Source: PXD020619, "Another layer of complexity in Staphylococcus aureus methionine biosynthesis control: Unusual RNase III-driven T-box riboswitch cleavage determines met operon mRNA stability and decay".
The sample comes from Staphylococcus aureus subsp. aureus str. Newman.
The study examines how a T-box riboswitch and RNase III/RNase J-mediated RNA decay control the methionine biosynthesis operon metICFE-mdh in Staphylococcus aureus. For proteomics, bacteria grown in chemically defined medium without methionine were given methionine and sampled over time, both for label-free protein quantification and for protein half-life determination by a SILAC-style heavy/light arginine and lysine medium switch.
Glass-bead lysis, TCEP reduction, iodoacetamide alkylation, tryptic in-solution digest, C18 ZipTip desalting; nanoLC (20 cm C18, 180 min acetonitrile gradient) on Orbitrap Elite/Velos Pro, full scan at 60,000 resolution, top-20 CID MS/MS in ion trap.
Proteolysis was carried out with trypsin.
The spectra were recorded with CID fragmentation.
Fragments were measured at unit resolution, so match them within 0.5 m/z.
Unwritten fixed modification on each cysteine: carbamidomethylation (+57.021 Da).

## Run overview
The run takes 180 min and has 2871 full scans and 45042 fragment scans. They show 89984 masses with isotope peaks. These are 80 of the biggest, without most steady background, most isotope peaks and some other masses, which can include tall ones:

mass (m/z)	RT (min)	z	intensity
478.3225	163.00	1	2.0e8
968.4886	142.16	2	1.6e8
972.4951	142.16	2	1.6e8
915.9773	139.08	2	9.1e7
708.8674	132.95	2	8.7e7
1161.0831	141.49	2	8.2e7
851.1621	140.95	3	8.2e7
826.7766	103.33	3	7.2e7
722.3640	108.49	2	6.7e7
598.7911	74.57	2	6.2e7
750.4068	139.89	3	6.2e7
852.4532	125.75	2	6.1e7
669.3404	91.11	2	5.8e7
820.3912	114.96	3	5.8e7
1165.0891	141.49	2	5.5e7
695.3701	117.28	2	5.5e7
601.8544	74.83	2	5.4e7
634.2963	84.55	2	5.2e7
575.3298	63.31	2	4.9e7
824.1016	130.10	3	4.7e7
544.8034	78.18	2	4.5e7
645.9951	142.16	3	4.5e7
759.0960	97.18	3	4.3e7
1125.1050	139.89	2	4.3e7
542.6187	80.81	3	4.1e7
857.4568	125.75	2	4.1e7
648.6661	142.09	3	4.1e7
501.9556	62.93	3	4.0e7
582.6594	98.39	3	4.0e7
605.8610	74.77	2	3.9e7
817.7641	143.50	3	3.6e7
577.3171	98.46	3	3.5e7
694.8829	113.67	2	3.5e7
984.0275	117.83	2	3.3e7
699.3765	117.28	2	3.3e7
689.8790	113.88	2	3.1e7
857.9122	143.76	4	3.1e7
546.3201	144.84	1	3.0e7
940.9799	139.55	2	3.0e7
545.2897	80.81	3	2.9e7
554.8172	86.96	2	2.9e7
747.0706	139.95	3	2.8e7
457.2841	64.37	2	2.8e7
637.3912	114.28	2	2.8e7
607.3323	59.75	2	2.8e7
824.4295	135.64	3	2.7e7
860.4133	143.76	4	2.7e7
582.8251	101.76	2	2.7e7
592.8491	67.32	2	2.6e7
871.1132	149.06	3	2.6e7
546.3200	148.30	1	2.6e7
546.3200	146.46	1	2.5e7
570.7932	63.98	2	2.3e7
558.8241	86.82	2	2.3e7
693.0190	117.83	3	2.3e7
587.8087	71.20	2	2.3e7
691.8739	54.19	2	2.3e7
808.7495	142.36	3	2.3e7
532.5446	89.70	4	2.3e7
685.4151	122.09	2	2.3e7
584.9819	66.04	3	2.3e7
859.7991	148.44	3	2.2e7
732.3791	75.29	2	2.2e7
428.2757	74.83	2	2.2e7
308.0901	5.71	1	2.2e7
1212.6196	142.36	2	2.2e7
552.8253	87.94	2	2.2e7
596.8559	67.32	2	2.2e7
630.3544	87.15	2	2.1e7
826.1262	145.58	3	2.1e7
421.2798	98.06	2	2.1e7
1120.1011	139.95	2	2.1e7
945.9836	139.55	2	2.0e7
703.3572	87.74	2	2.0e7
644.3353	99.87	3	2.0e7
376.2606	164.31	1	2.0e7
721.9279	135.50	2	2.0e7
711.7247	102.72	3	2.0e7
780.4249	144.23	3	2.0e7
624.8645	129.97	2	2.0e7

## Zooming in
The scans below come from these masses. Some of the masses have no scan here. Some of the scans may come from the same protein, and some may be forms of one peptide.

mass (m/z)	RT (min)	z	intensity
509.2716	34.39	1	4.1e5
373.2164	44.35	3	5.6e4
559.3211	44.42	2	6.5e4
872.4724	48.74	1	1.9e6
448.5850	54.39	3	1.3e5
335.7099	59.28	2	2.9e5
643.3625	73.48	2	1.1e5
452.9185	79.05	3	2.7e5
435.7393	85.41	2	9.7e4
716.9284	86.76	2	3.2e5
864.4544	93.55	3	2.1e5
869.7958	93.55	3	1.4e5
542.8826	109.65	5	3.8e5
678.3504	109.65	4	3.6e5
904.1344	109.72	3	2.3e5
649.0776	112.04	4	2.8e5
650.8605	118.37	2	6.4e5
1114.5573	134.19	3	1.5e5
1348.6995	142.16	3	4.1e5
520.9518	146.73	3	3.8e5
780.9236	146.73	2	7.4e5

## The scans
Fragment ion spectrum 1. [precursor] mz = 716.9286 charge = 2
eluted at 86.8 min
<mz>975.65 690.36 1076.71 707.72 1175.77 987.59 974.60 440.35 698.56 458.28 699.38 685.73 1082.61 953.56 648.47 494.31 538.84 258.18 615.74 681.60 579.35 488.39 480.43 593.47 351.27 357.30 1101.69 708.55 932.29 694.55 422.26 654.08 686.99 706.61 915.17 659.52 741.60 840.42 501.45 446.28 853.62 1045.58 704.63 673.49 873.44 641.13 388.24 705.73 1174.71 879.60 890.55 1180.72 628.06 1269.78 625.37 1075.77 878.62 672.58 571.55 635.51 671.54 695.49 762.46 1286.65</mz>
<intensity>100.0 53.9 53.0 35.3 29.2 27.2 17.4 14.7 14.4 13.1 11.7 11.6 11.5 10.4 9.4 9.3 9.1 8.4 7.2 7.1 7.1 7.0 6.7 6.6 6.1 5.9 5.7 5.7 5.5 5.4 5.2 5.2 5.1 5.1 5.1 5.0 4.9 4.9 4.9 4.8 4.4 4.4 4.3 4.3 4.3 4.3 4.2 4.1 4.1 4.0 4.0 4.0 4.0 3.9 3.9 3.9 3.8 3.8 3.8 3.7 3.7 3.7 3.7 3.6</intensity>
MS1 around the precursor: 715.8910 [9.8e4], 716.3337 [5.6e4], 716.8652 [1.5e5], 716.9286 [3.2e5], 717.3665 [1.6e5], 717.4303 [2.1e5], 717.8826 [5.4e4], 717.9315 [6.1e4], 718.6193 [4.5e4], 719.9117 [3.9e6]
Matched peaks:
m/z 351.27: y3
m/z 480.43: y4
m/z 593.47: y5
m/z 706.61: y6
m/z 878.62: y8
m/z 975.65: y9
m/z 488.39: y9^2
m/z 1076.71: y10
m/z 538.84: y10^2
m/z 1175.77: y11
m/z 258.18: b3
m/z 357.30: b4
m/z 458.28: b5
m/z 840.42: b9
m/z 953.56: b10
m/z 1082.61: b11
m/z 707.72: precursor-18^2
ID: TGVVTPTAILEPVK(+8)
P(correct): 99%

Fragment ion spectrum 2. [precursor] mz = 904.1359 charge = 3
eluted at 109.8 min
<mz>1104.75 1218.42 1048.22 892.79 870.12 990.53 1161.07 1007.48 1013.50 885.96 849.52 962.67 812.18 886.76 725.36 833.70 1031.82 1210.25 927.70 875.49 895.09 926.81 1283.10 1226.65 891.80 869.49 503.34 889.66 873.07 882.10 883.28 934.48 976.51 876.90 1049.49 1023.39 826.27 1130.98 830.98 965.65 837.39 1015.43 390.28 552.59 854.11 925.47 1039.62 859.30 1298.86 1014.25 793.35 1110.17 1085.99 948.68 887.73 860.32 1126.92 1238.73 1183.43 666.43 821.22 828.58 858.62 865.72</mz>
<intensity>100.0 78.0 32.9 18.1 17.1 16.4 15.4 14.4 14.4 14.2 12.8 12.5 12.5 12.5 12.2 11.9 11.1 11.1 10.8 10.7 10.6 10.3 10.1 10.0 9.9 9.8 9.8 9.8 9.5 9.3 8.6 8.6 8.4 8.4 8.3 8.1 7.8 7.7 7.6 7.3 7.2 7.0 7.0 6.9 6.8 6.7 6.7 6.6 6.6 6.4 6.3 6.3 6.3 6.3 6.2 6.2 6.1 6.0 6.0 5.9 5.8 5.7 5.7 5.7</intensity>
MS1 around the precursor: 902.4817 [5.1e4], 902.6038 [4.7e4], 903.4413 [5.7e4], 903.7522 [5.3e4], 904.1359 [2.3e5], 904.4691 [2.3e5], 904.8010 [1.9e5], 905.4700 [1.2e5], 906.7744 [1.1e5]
Matched peaks:
m/z 837.39: y7
m/z 965.65: y8
m/z 869.49: y14^2
m/z 990.53: y16^2
m/z 1048.22: y17^2
m/z 1104.75: y18^2
m/z 1161.07: y19^2
m/z 1218.42: y20^2
m/z 390.28: b3
m/z 503.34: b4
m/z 1238.73: b10
m/z 1023.39: b17^2
m/z 1283.10: b21^2
ID: FQNIIDIEHQLKEHQGDLEYLK
P(correct): 99%

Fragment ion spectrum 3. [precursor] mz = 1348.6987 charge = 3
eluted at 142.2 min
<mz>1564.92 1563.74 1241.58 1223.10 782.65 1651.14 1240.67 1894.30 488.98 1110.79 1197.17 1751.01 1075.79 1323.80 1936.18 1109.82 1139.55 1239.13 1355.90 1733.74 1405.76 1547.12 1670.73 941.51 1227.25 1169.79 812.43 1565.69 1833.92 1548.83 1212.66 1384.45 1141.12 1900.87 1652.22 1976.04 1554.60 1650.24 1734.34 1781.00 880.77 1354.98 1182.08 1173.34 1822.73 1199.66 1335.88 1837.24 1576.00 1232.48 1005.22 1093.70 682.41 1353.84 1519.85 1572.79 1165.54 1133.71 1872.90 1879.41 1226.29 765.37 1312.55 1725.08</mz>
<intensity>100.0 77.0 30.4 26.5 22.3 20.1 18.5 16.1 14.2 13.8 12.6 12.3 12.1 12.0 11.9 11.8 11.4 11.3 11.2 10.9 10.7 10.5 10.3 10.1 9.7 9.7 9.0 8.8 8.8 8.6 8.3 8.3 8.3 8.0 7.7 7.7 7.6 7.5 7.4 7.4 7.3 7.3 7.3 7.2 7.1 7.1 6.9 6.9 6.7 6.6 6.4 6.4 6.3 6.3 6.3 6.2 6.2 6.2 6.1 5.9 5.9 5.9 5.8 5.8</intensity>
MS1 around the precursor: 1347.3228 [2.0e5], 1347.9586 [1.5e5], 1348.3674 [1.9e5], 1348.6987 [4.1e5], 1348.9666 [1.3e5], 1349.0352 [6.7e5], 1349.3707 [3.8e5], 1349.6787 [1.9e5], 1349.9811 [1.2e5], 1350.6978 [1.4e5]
Matched peaks:
m/z 488.98: y4
m/z 1563.74: y14
m/z 782.65: y14^2
m/z 1075.79: y20^2
m/z 1197.17: y22^2
m/z 1872.90: y35^2
m/z 1139.55: b11
m/z 1353.84: b13
m/z 1651.14: b16
m/z 1335.88: b13-18
m/z 1519.85: b15-18
m/z 1182.08: b23-18^2
m/z 1212.66: a12
m/z 1240.67: b12 or b24^2
m/z 1733.74: b33-18^2 or b33-17^2
m/z 1652.22: b16+i
ID: LSVLGADLLKETLPSIIEGTNESVPQDDTQATFASNIR at M+1
P(correct): 40%
Runners-up: LSVLGADLLKETLPSIIEGTNESVPQDDTQATFASN(deam)IR [5%]; anything else [55%]

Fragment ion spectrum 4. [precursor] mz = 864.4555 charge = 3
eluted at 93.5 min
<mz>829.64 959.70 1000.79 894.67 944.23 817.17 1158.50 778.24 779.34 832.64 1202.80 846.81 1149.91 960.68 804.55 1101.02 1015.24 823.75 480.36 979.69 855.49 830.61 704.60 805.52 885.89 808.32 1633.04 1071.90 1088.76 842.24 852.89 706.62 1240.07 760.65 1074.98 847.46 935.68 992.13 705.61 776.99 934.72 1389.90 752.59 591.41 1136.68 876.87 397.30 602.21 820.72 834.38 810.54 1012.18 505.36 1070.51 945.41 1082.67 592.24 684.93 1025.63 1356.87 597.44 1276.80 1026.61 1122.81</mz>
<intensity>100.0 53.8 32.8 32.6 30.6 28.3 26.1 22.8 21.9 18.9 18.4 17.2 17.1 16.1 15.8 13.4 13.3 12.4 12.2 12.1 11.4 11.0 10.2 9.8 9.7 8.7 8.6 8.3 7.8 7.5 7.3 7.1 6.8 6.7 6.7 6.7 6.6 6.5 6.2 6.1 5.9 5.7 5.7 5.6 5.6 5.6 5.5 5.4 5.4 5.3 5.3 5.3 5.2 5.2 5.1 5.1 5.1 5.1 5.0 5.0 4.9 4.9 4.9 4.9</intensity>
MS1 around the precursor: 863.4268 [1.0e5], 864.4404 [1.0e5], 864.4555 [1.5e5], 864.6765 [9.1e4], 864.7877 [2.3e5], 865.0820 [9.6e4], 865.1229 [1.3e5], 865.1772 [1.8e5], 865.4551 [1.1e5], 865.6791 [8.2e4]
Matched peaks:
m/z 591.41: y5
m/z 704.60: y6
m/z 959.70: y9
m/z 480.36: y9^2
m/z 1088.76: y10
m/z 1202.80: y11
m/z 602.21: y11^2
m/z 829.64: y15^2
m/z 894.67: y16^2
m/z 944.23: y17^2
m/z 1000.79: y18^2
m/z 1101.02: y20^2
m/z 1158.50: y21^2
m/z 804.55: b7
m/z 1276.80: b11
m/z 1389.90: b12
m/z 752.59: b13^2
m/z 1633.04: b14
m/z 817.17: b14^2
m/z 808.32: b14-18^2
m/z 960.68: y9+i
ID: IYDAELVETNKINEPGTIIETTK
P(correct): 99%

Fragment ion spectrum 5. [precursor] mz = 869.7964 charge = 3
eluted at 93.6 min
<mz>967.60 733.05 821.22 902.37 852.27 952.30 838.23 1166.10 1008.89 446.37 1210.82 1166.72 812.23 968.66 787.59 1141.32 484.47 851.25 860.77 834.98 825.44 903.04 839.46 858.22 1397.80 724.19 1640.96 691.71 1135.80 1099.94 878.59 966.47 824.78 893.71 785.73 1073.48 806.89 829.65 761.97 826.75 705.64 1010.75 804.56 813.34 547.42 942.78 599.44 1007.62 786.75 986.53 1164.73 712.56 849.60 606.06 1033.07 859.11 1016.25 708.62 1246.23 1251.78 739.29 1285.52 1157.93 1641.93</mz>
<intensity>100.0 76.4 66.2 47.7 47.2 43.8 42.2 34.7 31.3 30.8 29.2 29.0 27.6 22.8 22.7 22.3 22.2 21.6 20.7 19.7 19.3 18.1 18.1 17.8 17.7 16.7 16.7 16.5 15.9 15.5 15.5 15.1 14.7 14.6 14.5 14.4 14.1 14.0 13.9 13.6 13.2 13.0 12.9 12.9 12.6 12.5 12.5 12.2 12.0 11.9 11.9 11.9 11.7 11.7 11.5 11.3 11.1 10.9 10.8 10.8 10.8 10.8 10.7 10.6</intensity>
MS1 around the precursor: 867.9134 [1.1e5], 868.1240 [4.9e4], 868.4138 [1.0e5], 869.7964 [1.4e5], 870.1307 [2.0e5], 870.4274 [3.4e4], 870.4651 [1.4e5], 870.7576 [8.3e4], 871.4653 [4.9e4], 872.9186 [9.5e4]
Relative to scan 4, this peptide measures about 16.02 Da heavier. The peaks in common include scan 4's b7. Shifted by that mass, divided by the ion's charge: scan 4's y16^2 to 902.37, y17^2 to 952.30, y18^2 to 1008.89, y21^2 to 1166.10.
Matched peaks:
m/z 599.44: y5
m/z 712.56: y6
m/z 967.60: y9
m/z 484.47: y9^2
m/z 1210.82: y11
m/z 606.06: y11^2
m/z 787.59: y14^2
m/z 838.23: y15^2
m/z 902.37: y16^2
m/z 952.30: y17^2
m/z 1008.89: y18^2
m/z 1073.48: y19^2
m/z 1166.10: y21^2
m/z 804.56: b7
m/z 1397.80: b12
m/z 1640.96: b14
m/z 821.22: b14^2
m/z 893.71: y16-18^2
m/z 968.66: y9+i
m/z 1641.93: b14+i
ID: IYDAELVETNK(+8)INEPGTIIETTK(+8)
P(correct): 99%

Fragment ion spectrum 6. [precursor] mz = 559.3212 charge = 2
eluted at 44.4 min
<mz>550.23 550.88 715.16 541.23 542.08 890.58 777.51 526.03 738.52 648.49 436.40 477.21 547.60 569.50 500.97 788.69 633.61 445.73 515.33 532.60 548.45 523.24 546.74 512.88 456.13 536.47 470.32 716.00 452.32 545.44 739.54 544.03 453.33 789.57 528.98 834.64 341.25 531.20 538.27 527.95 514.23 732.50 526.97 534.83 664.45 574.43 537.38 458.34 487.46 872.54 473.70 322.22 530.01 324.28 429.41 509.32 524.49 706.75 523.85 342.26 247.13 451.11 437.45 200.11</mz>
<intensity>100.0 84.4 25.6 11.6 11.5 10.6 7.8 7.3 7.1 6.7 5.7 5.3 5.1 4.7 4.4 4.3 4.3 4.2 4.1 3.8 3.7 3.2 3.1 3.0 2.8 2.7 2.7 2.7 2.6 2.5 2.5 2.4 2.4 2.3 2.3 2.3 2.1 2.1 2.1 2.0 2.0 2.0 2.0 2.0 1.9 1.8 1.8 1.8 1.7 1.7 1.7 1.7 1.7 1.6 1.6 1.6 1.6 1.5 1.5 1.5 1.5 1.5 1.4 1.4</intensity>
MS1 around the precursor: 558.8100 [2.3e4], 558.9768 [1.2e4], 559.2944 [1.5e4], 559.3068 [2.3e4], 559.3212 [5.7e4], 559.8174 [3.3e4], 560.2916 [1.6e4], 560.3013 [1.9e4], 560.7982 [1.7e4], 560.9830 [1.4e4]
Matched peaks:
m/z 436.40: y3
m/z 648.49: y5
m/z 777.51: y6
m/z 890.58: y7
m/z 341.25: b3
m/z 470.32: b4
m/z 569.50: b5
m/z 452.32: b4-18
m/z 550.23: precursor-18^2
m/z 437.45: y3+i
ID: QVLEVINHR(+10)
P(correct): 99%

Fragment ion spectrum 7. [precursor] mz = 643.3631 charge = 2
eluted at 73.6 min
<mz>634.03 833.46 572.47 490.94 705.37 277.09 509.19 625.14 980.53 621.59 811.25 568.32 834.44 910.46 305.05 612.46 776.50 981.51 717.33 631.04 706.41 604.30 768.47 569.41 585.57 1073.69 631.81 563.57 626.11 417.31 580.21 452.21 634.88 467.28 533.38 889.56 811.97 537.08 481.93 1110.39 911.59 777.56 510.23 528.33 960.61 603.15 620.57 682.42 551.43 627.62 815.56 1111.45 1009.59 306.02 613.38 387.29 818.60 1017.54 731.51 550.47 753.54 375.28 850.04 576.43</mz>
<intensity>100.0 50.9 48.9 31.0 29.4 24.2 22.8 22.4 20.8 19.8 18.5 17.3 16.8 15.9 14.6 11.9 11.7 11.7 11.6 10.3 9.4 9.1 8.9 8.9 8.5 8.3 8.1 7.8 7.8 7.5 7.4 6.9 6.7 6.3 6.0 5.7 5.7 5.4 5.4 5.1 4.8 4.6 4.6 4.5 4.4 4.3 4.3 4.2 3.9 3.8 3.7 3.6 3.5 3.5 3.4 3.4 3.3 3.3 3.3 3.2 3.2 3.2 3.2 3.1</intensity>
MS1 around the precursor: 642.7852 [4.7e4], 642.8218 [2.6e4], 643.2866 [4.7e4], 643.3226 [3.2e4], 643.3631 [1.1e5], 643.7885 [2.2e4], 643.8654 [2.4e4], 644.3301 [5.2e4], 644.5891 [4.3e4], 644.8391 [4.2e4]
Matched peaks:
m/z 533.38: y4
m/z 604.30: y5
m/z 717.33: y6
m/z 889.56: y8
m/z 960.61: y9
m/z 1073.69: y10
m/z 682.42: b7
m/z 753.54: b8
m/z 551.43: b6-18
m/z 634.03: precursor-18^2
ID: IVIATALACEPK
P(correct): 99%

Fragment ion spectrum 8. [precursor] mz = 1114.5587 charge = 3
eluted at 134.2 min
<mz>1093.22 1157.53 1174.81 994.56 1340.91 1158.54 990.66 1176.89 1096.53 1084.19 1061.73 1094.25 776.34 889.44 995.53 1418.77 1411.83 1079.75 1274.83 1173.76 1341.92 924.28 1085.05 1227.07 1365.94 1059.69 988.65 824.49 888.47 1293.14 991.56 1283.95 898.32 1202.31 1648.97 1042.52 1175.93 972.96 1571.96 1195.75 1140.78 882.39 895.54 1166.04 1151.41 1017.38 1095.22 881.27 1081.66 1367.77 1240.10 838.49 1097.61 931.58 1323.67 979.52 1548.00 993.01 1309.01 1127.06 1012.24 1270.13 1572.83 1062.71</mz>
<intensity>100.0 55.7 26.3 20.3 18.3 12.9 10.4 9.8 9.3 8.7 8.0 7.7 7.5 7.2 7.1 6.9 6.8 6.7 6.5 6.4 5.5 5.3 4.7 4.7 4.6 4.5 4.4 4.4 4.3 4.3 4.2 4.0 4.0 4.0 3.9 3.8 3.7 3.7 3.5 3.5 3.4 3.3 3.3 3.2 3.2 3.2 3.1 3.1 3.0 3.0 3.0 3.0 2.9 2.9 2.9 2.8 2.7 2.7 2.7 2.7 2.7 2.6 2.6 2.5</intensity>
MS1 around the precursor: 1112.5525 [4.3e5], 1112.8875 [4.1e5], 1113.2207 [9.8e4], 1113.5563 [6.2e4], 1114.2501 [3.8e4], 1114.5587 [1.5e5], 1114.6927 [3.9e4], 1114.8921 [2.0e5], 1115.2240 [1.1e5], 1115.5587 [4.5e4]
Matched peaks:
m/z 776.34: y6
m/z 990.66: y8
m/z 1061.73: y9
m/z 1418.77: y12
m/z 1648.97: y14
m/z 1093.22: y19^2
m/z 824.49: b9
m/z 895.54: b10
m/z 994.56: b11
m/z 1157.53: b12
m/z 1176.89: b23^2
m/z 1084.19: y19-18^2
m/z 1174.81: y10 or y20^2
m/z 991.56: y8+i
m/z 995.53: b11+i
m/z 1062.71: y9+i
m/z 1158.54: b12+i
ID: AGVHSGDSIAVYPPQTLTEDELATLEDYTIK(+8)
P(correct): 50%
Runners-up: AGVHSGDSIAVYPPQTLTEDEIATLEDYTIK(+8) [50%]
The sequence fits with Ile and with Leu.

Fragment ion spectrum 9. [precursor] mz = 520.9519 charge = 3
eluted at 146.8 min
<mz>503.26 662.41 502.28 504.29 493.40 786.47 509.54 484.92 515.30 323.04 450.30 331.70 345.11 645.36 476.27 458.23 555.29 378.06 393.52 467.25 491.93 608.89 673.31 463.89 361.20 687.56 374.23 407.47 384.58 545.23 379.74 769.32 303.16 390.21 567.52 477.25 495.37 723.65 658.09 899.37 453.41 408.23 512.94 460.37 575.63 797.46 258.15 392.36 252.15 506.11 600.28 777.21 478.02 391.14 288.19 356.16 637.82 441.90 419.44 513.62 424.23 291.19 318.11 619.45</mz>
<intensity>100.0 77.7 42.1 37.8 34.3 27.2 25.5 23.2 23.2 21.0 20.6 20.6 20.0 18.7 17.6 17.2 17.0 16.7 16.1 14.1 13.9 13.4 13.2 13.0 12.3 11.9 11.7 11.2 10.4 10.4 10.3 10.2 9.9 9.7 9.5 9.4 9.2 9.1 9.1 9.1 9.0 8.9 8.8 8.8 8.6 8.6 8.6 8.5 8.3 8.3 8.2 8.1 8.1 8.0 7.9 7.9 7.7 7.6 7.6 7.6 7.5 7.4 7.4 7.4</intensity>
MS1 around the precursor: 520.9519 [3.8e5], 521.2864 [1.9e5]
Matched peaks:
m/z 288.19: y2
m/z 345.11: y3
m/z 458.23: y4
m/z 515.30: y5
m/z 662.41: y6
m/z 502.28: y9^2
m/z 723.65: y13^2
m/z 673.31: b6
m/z 786.47: b7
m/z 899.37: b8
m/z 450.30: b8^2
m/z 608.89: b11^2
m/z 637.82: b12^2
m/z 645.36: y6-17 or a6
ID: DNSLENLLFGLGIR
P(correct): 99%

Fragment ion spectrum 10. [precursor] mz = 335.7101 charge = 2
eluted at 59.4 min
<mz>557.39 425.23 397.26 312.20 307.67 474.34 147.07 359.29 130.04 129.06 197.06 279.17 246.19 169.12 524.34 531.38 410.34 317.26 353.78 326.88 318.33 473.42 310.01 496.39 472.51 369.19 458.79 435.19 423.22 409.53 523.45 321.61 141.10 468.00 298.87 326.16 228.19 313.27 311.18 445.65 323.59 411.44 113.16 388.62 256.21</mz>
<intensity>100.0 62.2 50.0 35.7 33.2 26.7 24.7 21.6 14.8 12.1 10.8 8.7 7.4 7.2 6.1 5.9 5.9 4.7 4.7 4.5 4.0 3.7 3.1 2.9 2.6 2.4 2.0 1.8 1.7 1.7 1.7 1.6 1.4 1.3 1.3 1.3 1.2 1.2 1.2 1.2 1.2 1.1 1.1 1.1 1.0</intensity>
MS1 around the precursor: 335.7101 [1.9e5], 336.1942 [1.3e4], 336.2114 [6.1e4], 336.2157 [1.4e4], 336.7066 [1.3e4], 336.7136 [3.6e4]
Matched peaks: nothing assigned
ID: no peptide assigned

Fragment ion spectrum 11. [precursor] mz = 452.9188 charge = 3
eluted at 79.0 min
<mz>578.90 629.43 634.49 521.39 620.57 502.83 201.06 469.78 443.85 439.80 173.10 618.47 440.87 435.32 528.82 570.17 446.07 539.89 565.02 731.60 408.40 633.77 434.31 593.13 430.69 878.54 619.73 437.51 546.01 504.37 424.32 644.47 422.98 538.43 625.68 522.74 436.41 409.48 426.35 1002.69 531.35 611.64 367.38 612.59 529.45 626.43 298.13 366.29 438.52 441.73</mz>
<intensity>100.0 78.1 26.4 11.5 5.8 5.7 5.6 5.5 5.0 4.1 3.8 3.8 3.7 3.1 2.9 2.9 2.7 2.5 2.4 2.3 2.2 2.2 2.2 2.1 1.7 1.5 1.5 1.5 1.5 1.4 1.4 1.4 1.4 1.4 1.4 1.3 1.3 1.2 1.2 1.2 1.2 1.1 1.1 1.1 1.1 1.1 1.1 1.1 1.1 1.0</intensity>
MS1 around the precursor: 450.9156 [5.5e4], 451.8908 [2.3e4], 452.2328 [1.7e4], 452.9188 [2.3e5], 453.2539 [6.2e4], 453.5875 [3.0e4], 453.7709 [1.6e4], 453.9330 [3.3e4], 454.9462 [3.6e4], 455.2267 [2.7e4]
Matched peaks:
m/z 618.47: y5
m/z 731.60: y6
m/z 439.80: y7^2
m/z 521.39: y8^2
m/z 578.90: y9^2
m/z 629.43: y10^2
m/z 201.06: b2
m/z 620.57: y10-18^2
m/z 173.10: a2
ID: VTDYFINHIVK(+8)
P(correct): 99%

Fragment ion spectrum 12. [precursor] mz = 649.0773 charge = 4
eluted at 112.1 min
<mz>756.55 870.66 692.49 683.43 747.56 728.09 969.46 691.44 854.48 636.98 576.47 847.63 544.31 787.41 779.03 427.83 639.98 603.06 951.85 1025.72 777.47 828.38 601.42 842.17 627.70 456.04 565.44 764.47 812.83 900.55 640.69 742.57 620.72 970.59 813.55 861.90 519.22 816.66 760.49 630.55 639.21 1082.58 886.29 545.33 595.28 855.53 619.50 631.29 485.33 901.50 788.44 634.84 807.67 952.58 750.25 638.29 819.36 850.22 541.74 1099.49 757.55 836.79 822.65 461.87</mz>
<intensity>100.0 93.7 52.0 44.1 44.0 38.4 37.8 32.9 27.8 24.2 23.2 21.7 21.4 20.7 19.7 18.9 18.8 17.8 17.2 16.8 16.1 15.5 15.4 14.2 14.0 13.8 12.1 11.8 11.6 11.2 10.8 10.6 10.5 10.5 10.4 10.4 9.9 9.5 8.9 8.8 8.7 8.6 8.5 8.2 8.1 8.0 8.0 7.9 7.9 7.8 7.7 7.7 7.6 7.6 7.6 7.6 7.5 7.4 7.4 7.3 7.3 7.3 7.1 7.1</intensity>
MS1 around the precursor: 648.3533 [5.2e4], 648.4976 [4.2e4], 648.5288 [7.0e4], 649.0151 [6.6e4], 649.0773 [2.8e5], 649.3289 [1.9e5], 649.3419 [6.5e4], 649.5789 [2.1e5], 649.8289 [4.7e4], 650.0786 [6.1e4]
Matched peaks:
m/z 544.31: y4
m/z 691.44: y5
m/z 854.48: y6
m/z 969.46: y7
m/z 485.33: y7^2
m/z 1082.58: y8
m/z 541.74: y8^2
m/z 779.03: y12^2
m/z 847.63: y13^2
m/z 787.41: b7
m/z 900.55: b8
m/z 576.47: b10^2
m/z 692.49: b12^2
m/z 756.55: b13^2
m/z 812.83: b14^2
m/z 870.66: b15^2
m/z 1025.72: b17^2
m/z 1099.49: b18^2
m/z 747.56: b13-18^2
m/z 545.33: y4+i
m/z 788.44: b7+i
m/z 855.53: y6+i
m/z 901.50: b8+i
m/z 970.59: y7+i
ID: RGTTLEEIHNMTQIDYFFLHK
P(correct): 99%

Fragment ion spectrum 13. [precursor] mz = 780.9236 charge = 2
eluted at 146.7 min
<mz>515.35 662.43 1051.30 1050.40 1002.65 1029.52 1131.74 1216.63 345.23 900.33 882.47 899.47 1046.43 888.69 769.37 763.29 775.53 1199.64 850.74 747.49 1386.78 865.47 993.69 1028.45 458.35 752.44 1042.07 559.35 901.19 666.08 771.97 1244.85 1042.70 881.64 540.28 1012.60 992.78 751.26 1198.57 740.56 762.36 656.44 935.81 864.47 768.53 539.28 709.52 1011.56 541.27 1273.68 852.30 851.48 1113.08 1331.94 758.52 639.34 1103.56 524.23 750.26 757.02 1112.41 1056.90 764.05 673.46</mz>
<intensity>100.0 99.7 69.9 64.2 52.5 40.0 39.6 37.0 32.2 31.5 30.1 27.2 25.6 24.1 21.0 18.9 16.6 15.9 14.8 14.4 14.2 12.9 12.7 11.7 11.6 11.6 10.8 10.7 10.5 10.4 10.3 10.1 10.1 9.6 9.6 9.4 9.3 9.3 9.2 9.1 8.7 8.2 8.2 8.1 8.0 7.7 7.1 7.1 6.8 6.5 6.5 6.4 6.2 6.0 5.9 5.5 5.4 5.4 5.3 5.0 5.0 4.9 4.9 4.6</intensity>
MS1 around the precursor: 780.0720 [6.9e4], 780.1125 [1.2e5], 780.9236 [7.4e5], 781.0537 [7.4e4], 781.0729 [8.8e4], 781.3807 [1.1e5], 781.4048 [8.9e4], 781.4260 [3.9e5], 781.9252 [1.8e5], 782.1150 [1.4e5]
Same neutral mass as scan 9, at another charge and at about the same time. The peaks in common include scan 9's b6, b8, y3, y4, y5 and y6.
Matched peaks:
m/z 345.23: y3
m/z 458.35: y4
m/z 515.35: y5
m/z 662.43: y6
m/z 775.53: y7
m/z 888.69: y8
m/z 1002.65: y9
m/z 1131.74: y10
m/z 1244.85: y11
m/z 1331.94: y12
m/z 559.35: b5
m/z 673.46: b6
m/z 899.47: b8
m/z 1046.43: b9
m/z 1103.56: b10
m/z 1216.63: b11
m/z 1273.68: b12
m/z 1386.78: b13
m/z 758.52: y7-17
m/z 769.37: b7-17
m/z 882.47: b8-17
m/z 1028.45: b9-18
m/z 1029.52: b9-17
m/z 1198.57: b11-18
m/z 1199.64: b11-17
m/z 771.97: precursor-18^2
ID: DNSLENLLFGLGIR
P(correct): 99%

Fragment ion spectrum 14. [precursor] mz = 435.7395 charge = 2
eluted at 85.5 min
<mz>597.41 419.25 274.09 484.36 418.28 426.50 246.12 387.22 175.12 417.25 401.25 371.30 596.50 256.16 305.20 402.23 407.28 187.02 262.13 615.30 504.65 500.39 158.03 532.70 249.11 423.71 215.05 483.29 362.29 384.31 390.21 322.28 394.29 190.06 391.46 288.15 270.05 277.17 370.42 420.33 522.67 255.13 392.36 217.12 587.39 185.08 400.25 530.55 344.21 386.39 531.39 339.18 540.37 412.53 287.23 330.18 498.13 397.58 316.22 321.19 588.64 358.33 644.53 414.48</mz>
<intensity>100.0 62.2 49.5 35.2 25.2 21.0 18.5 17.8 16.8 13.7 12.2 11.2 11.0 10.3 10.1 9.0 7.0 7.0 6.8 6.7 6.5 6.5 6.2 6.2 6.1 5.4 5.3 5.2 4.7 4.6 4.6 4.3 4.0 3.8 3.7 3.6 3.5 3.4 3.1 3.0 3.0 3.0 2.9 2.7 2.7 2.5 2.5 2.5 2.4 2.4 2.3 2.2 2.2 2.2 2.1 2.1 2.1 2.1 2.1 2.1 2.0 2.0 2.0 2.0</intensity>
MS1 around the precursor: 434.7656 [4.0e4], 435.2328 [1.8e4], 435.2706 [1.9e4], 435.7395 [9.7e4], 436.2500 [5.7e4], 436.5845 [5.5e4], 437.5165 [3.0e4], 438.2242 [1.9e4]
Matched peaks:
m/z 185.08: y1
m/z 371.30: y3
m/z 484.36: y4
m/z 597.41: y5
m/z 274.09: b2
m/z 387.22: b3
m/z 500.39: b4
m/z 615.30: b5
m/z 246.12: a2
m/z 256.16: y2 or b2-18
ID: SWLLDAR(+10)
P(correct): 99%

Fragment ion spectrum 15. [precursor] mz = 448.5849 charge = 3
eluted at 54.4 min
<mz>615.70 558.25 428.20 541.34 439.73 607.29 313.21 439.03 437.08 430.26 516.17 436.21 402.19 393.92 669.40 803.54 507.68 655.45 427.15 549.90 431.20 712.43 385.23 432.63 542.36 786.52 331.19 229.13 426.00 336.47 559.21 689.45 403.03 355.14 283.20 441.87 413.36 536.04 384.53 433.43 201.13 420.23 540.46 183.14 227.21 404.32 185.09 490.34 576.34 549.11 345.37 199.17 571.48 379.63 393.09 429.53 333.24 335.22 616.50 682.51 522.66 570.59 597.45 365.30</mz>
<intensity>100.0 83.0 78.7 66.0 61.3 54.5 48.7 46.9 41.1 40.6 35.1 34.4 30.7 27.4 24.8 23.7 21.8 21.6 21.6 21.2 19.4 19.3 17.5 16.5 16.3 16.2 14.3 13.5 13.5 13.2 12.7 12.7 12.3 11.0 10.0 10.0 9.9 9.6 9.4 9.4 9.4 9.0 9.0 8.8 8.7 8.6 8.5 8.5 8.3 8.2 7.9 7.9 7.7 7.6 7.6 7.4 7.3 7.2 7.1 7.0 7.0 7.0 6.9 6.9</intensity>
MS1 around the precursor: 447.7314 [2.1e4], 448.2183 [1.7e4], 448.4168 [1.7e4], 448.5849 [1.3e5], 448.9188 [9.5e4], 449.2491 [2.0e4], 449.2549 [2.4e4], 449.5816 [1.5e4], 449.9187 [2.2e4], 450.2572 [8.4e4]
Matched peaks:
m/z 185.09: y1
m/z 313.21: y2
m/z 428.20: y3
m/z 541.34: y4
m/z 655.45: y5
m/z 441.87: y7^2
m/z 490.34: y8^2
m/z 558.25: y9^2
m/z 615.70: y10^2
m/z 229.13: b2
m/z 365.30: b3
m/z 183.14: b3^2
m/z 576.34: b5
m/z 689.45: b6
m/z 345.37: b6^2
m/z 803.54: b7
m/z 402.19: b7^2
m/z 516.17: b9^2
m/z 571.48: b10-18^2
m/z 201.13: a2
m/z 542.36: y4+i
ID: LDK(+8)PNLNIDQR(+10)
P(correct): 99%

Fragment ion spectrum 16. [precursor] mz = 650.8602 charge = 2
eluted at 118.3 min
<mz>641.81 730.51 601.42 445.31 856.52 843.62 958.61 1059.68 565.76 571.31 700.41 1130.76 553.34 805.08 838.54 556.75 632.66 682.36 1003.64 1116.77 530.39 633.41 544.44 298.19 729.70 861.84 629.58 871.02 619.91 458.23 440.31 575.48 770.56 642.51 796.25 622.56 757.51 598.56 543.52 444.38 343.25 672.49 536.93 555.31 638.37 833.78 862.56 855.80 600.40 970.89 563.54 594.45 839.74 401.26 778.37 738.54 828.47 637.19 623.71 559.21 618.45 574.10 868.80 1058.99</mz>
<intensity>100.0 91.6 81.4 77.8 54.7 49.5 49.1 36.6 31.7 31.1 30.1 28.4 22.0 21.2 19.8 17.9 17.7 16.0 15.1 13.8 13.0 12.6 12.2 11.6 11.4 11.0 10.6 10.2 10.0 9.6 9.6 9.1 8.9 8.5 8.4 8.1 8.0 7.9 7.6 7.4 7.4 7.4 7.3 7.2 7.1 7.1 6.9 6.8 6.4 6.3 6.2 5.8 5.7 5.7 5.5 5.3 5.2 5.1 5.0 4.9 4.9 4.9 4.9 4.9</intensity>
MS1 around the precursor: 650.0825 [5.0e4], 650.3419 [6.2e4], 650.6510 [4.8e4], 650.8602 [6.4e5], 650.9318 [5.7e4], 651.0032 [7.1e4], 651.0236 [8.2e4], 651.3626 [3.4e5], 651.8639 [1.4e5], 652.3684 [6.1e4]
Matched peaks:
m/z 298.19: y2
m/z 445.31: y3
m/z 544.44: y4
m/z 601.42: y5
m/z 730.51: y6
m/z 843.62: y7
m/z 958.61: y8
m/z 1059.68: y9
m/z 530.39: y9^2
m/z 1130.76: y10
m/z 565.76: y10^2
m/z 622.56: y11^2
m/z 343.25: b4
m/z 458.23: b5
m/z 571.31: b6
m/z 700.41: b7
m/z 757.51: b8
m/z 856.52: b9
m/z 1003.64: b10
m/z 1116.77: b11
m/z 440.31: b5-18
m/z 553.34: b6-18
m/z 682.36: b7-18
m/z 838.54: b9-18
m/z 672.49: a7
m/z 641.81: precursor-18^2
ID: GIATDIEGVFIR(+10)
P(correct): 99%

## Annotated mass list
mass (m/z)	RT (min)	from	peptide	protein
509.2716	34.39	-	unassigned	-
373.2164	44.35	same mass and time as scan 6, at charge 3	QVLEVINHR(+10)	tcaR
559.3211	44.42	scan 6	QVLEVINHR(+10)	tcaR
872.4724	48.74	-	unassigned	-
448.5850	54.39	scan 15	LDK(+8)PNLNIDQR(+10)	tcaR
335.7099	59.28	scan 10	unassigned	-
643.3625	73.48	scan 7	IVIATALACEPK	oppD
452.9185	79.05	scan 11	VTDYFINHIVK(+8)	pdxT
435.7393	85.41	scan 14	SWLLDAR(+10)	oppD
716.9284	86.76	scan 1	TGVVTPTAILEPVK(+8)	ligA
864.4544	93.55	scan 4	IYDAELVETNKINEPGTIIETTK	fmt
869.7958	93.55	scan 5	IYDAELVETNK(+8)INEPGTIIETTK(+8)	fmt
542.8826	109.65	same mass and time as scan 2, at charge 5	FQNIIDIEHQLKEHQGDLEYLK	carB
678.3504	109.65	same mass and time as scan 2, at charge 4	FQNIIDIEHQLKEHQGDLEYLK	carB
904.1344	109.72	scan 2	FQNIIDIEHQLKEHQGDLEYLK	carB
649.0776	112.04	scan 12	RGTTLEEIHNMTQIDYFFLHK	carB
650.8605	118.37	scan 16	GIATDIEGVFIR(+10)	pdxT
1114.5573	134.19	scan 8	AGVHSGDSIAVYPPQTLTEDELATLEDYTIK(+8) (I or L uncertain)	carB
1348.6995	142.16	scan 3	LSVLGADLLKETLPSIIEGTNESVPQDDTQATFASNIR at M+1 (only a guess)	fmt, if the peptide is right
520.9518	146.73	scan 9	DNSLENLLFGLGIR	ligA
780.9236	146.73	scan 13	DNSLENLLFGLGIR	ligA

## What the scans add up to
- Scans 1, 9 and 13: 2 peptides of DNA ligase (ligA, A6QID2). These scans cover residues 327-340 and 497-510 of its 667 residues.
- Scans 2, 8 and 12: 3 peptides of Carbamoyl phosphate synthase large chain (carB, A6QGA4). These scans cover residues 441-483 and 776-806 of its 1057 residues.
- Scans 6 and 15: 2 peptides of HTH-type transcriptional regulator TcaR (tcaR, A6QJJ8). These scans cover residues 83-93 and 135-143 of its 151 residues.
- Scans 7 and 14: 2 peptides of Oligopeptide transport ATP-binding protein (oppD, A0A0H3K7U1). These scans cover residues 165-176 and 319-325 of its 360 residues.
- Scans 11 and 16: 2 peptides of Pyridoxal 5'-phosphate synthase subunit PdxT (pdxT, A6QEH2). These scans cover residues 119-130 and 174-184 of its 186 residues.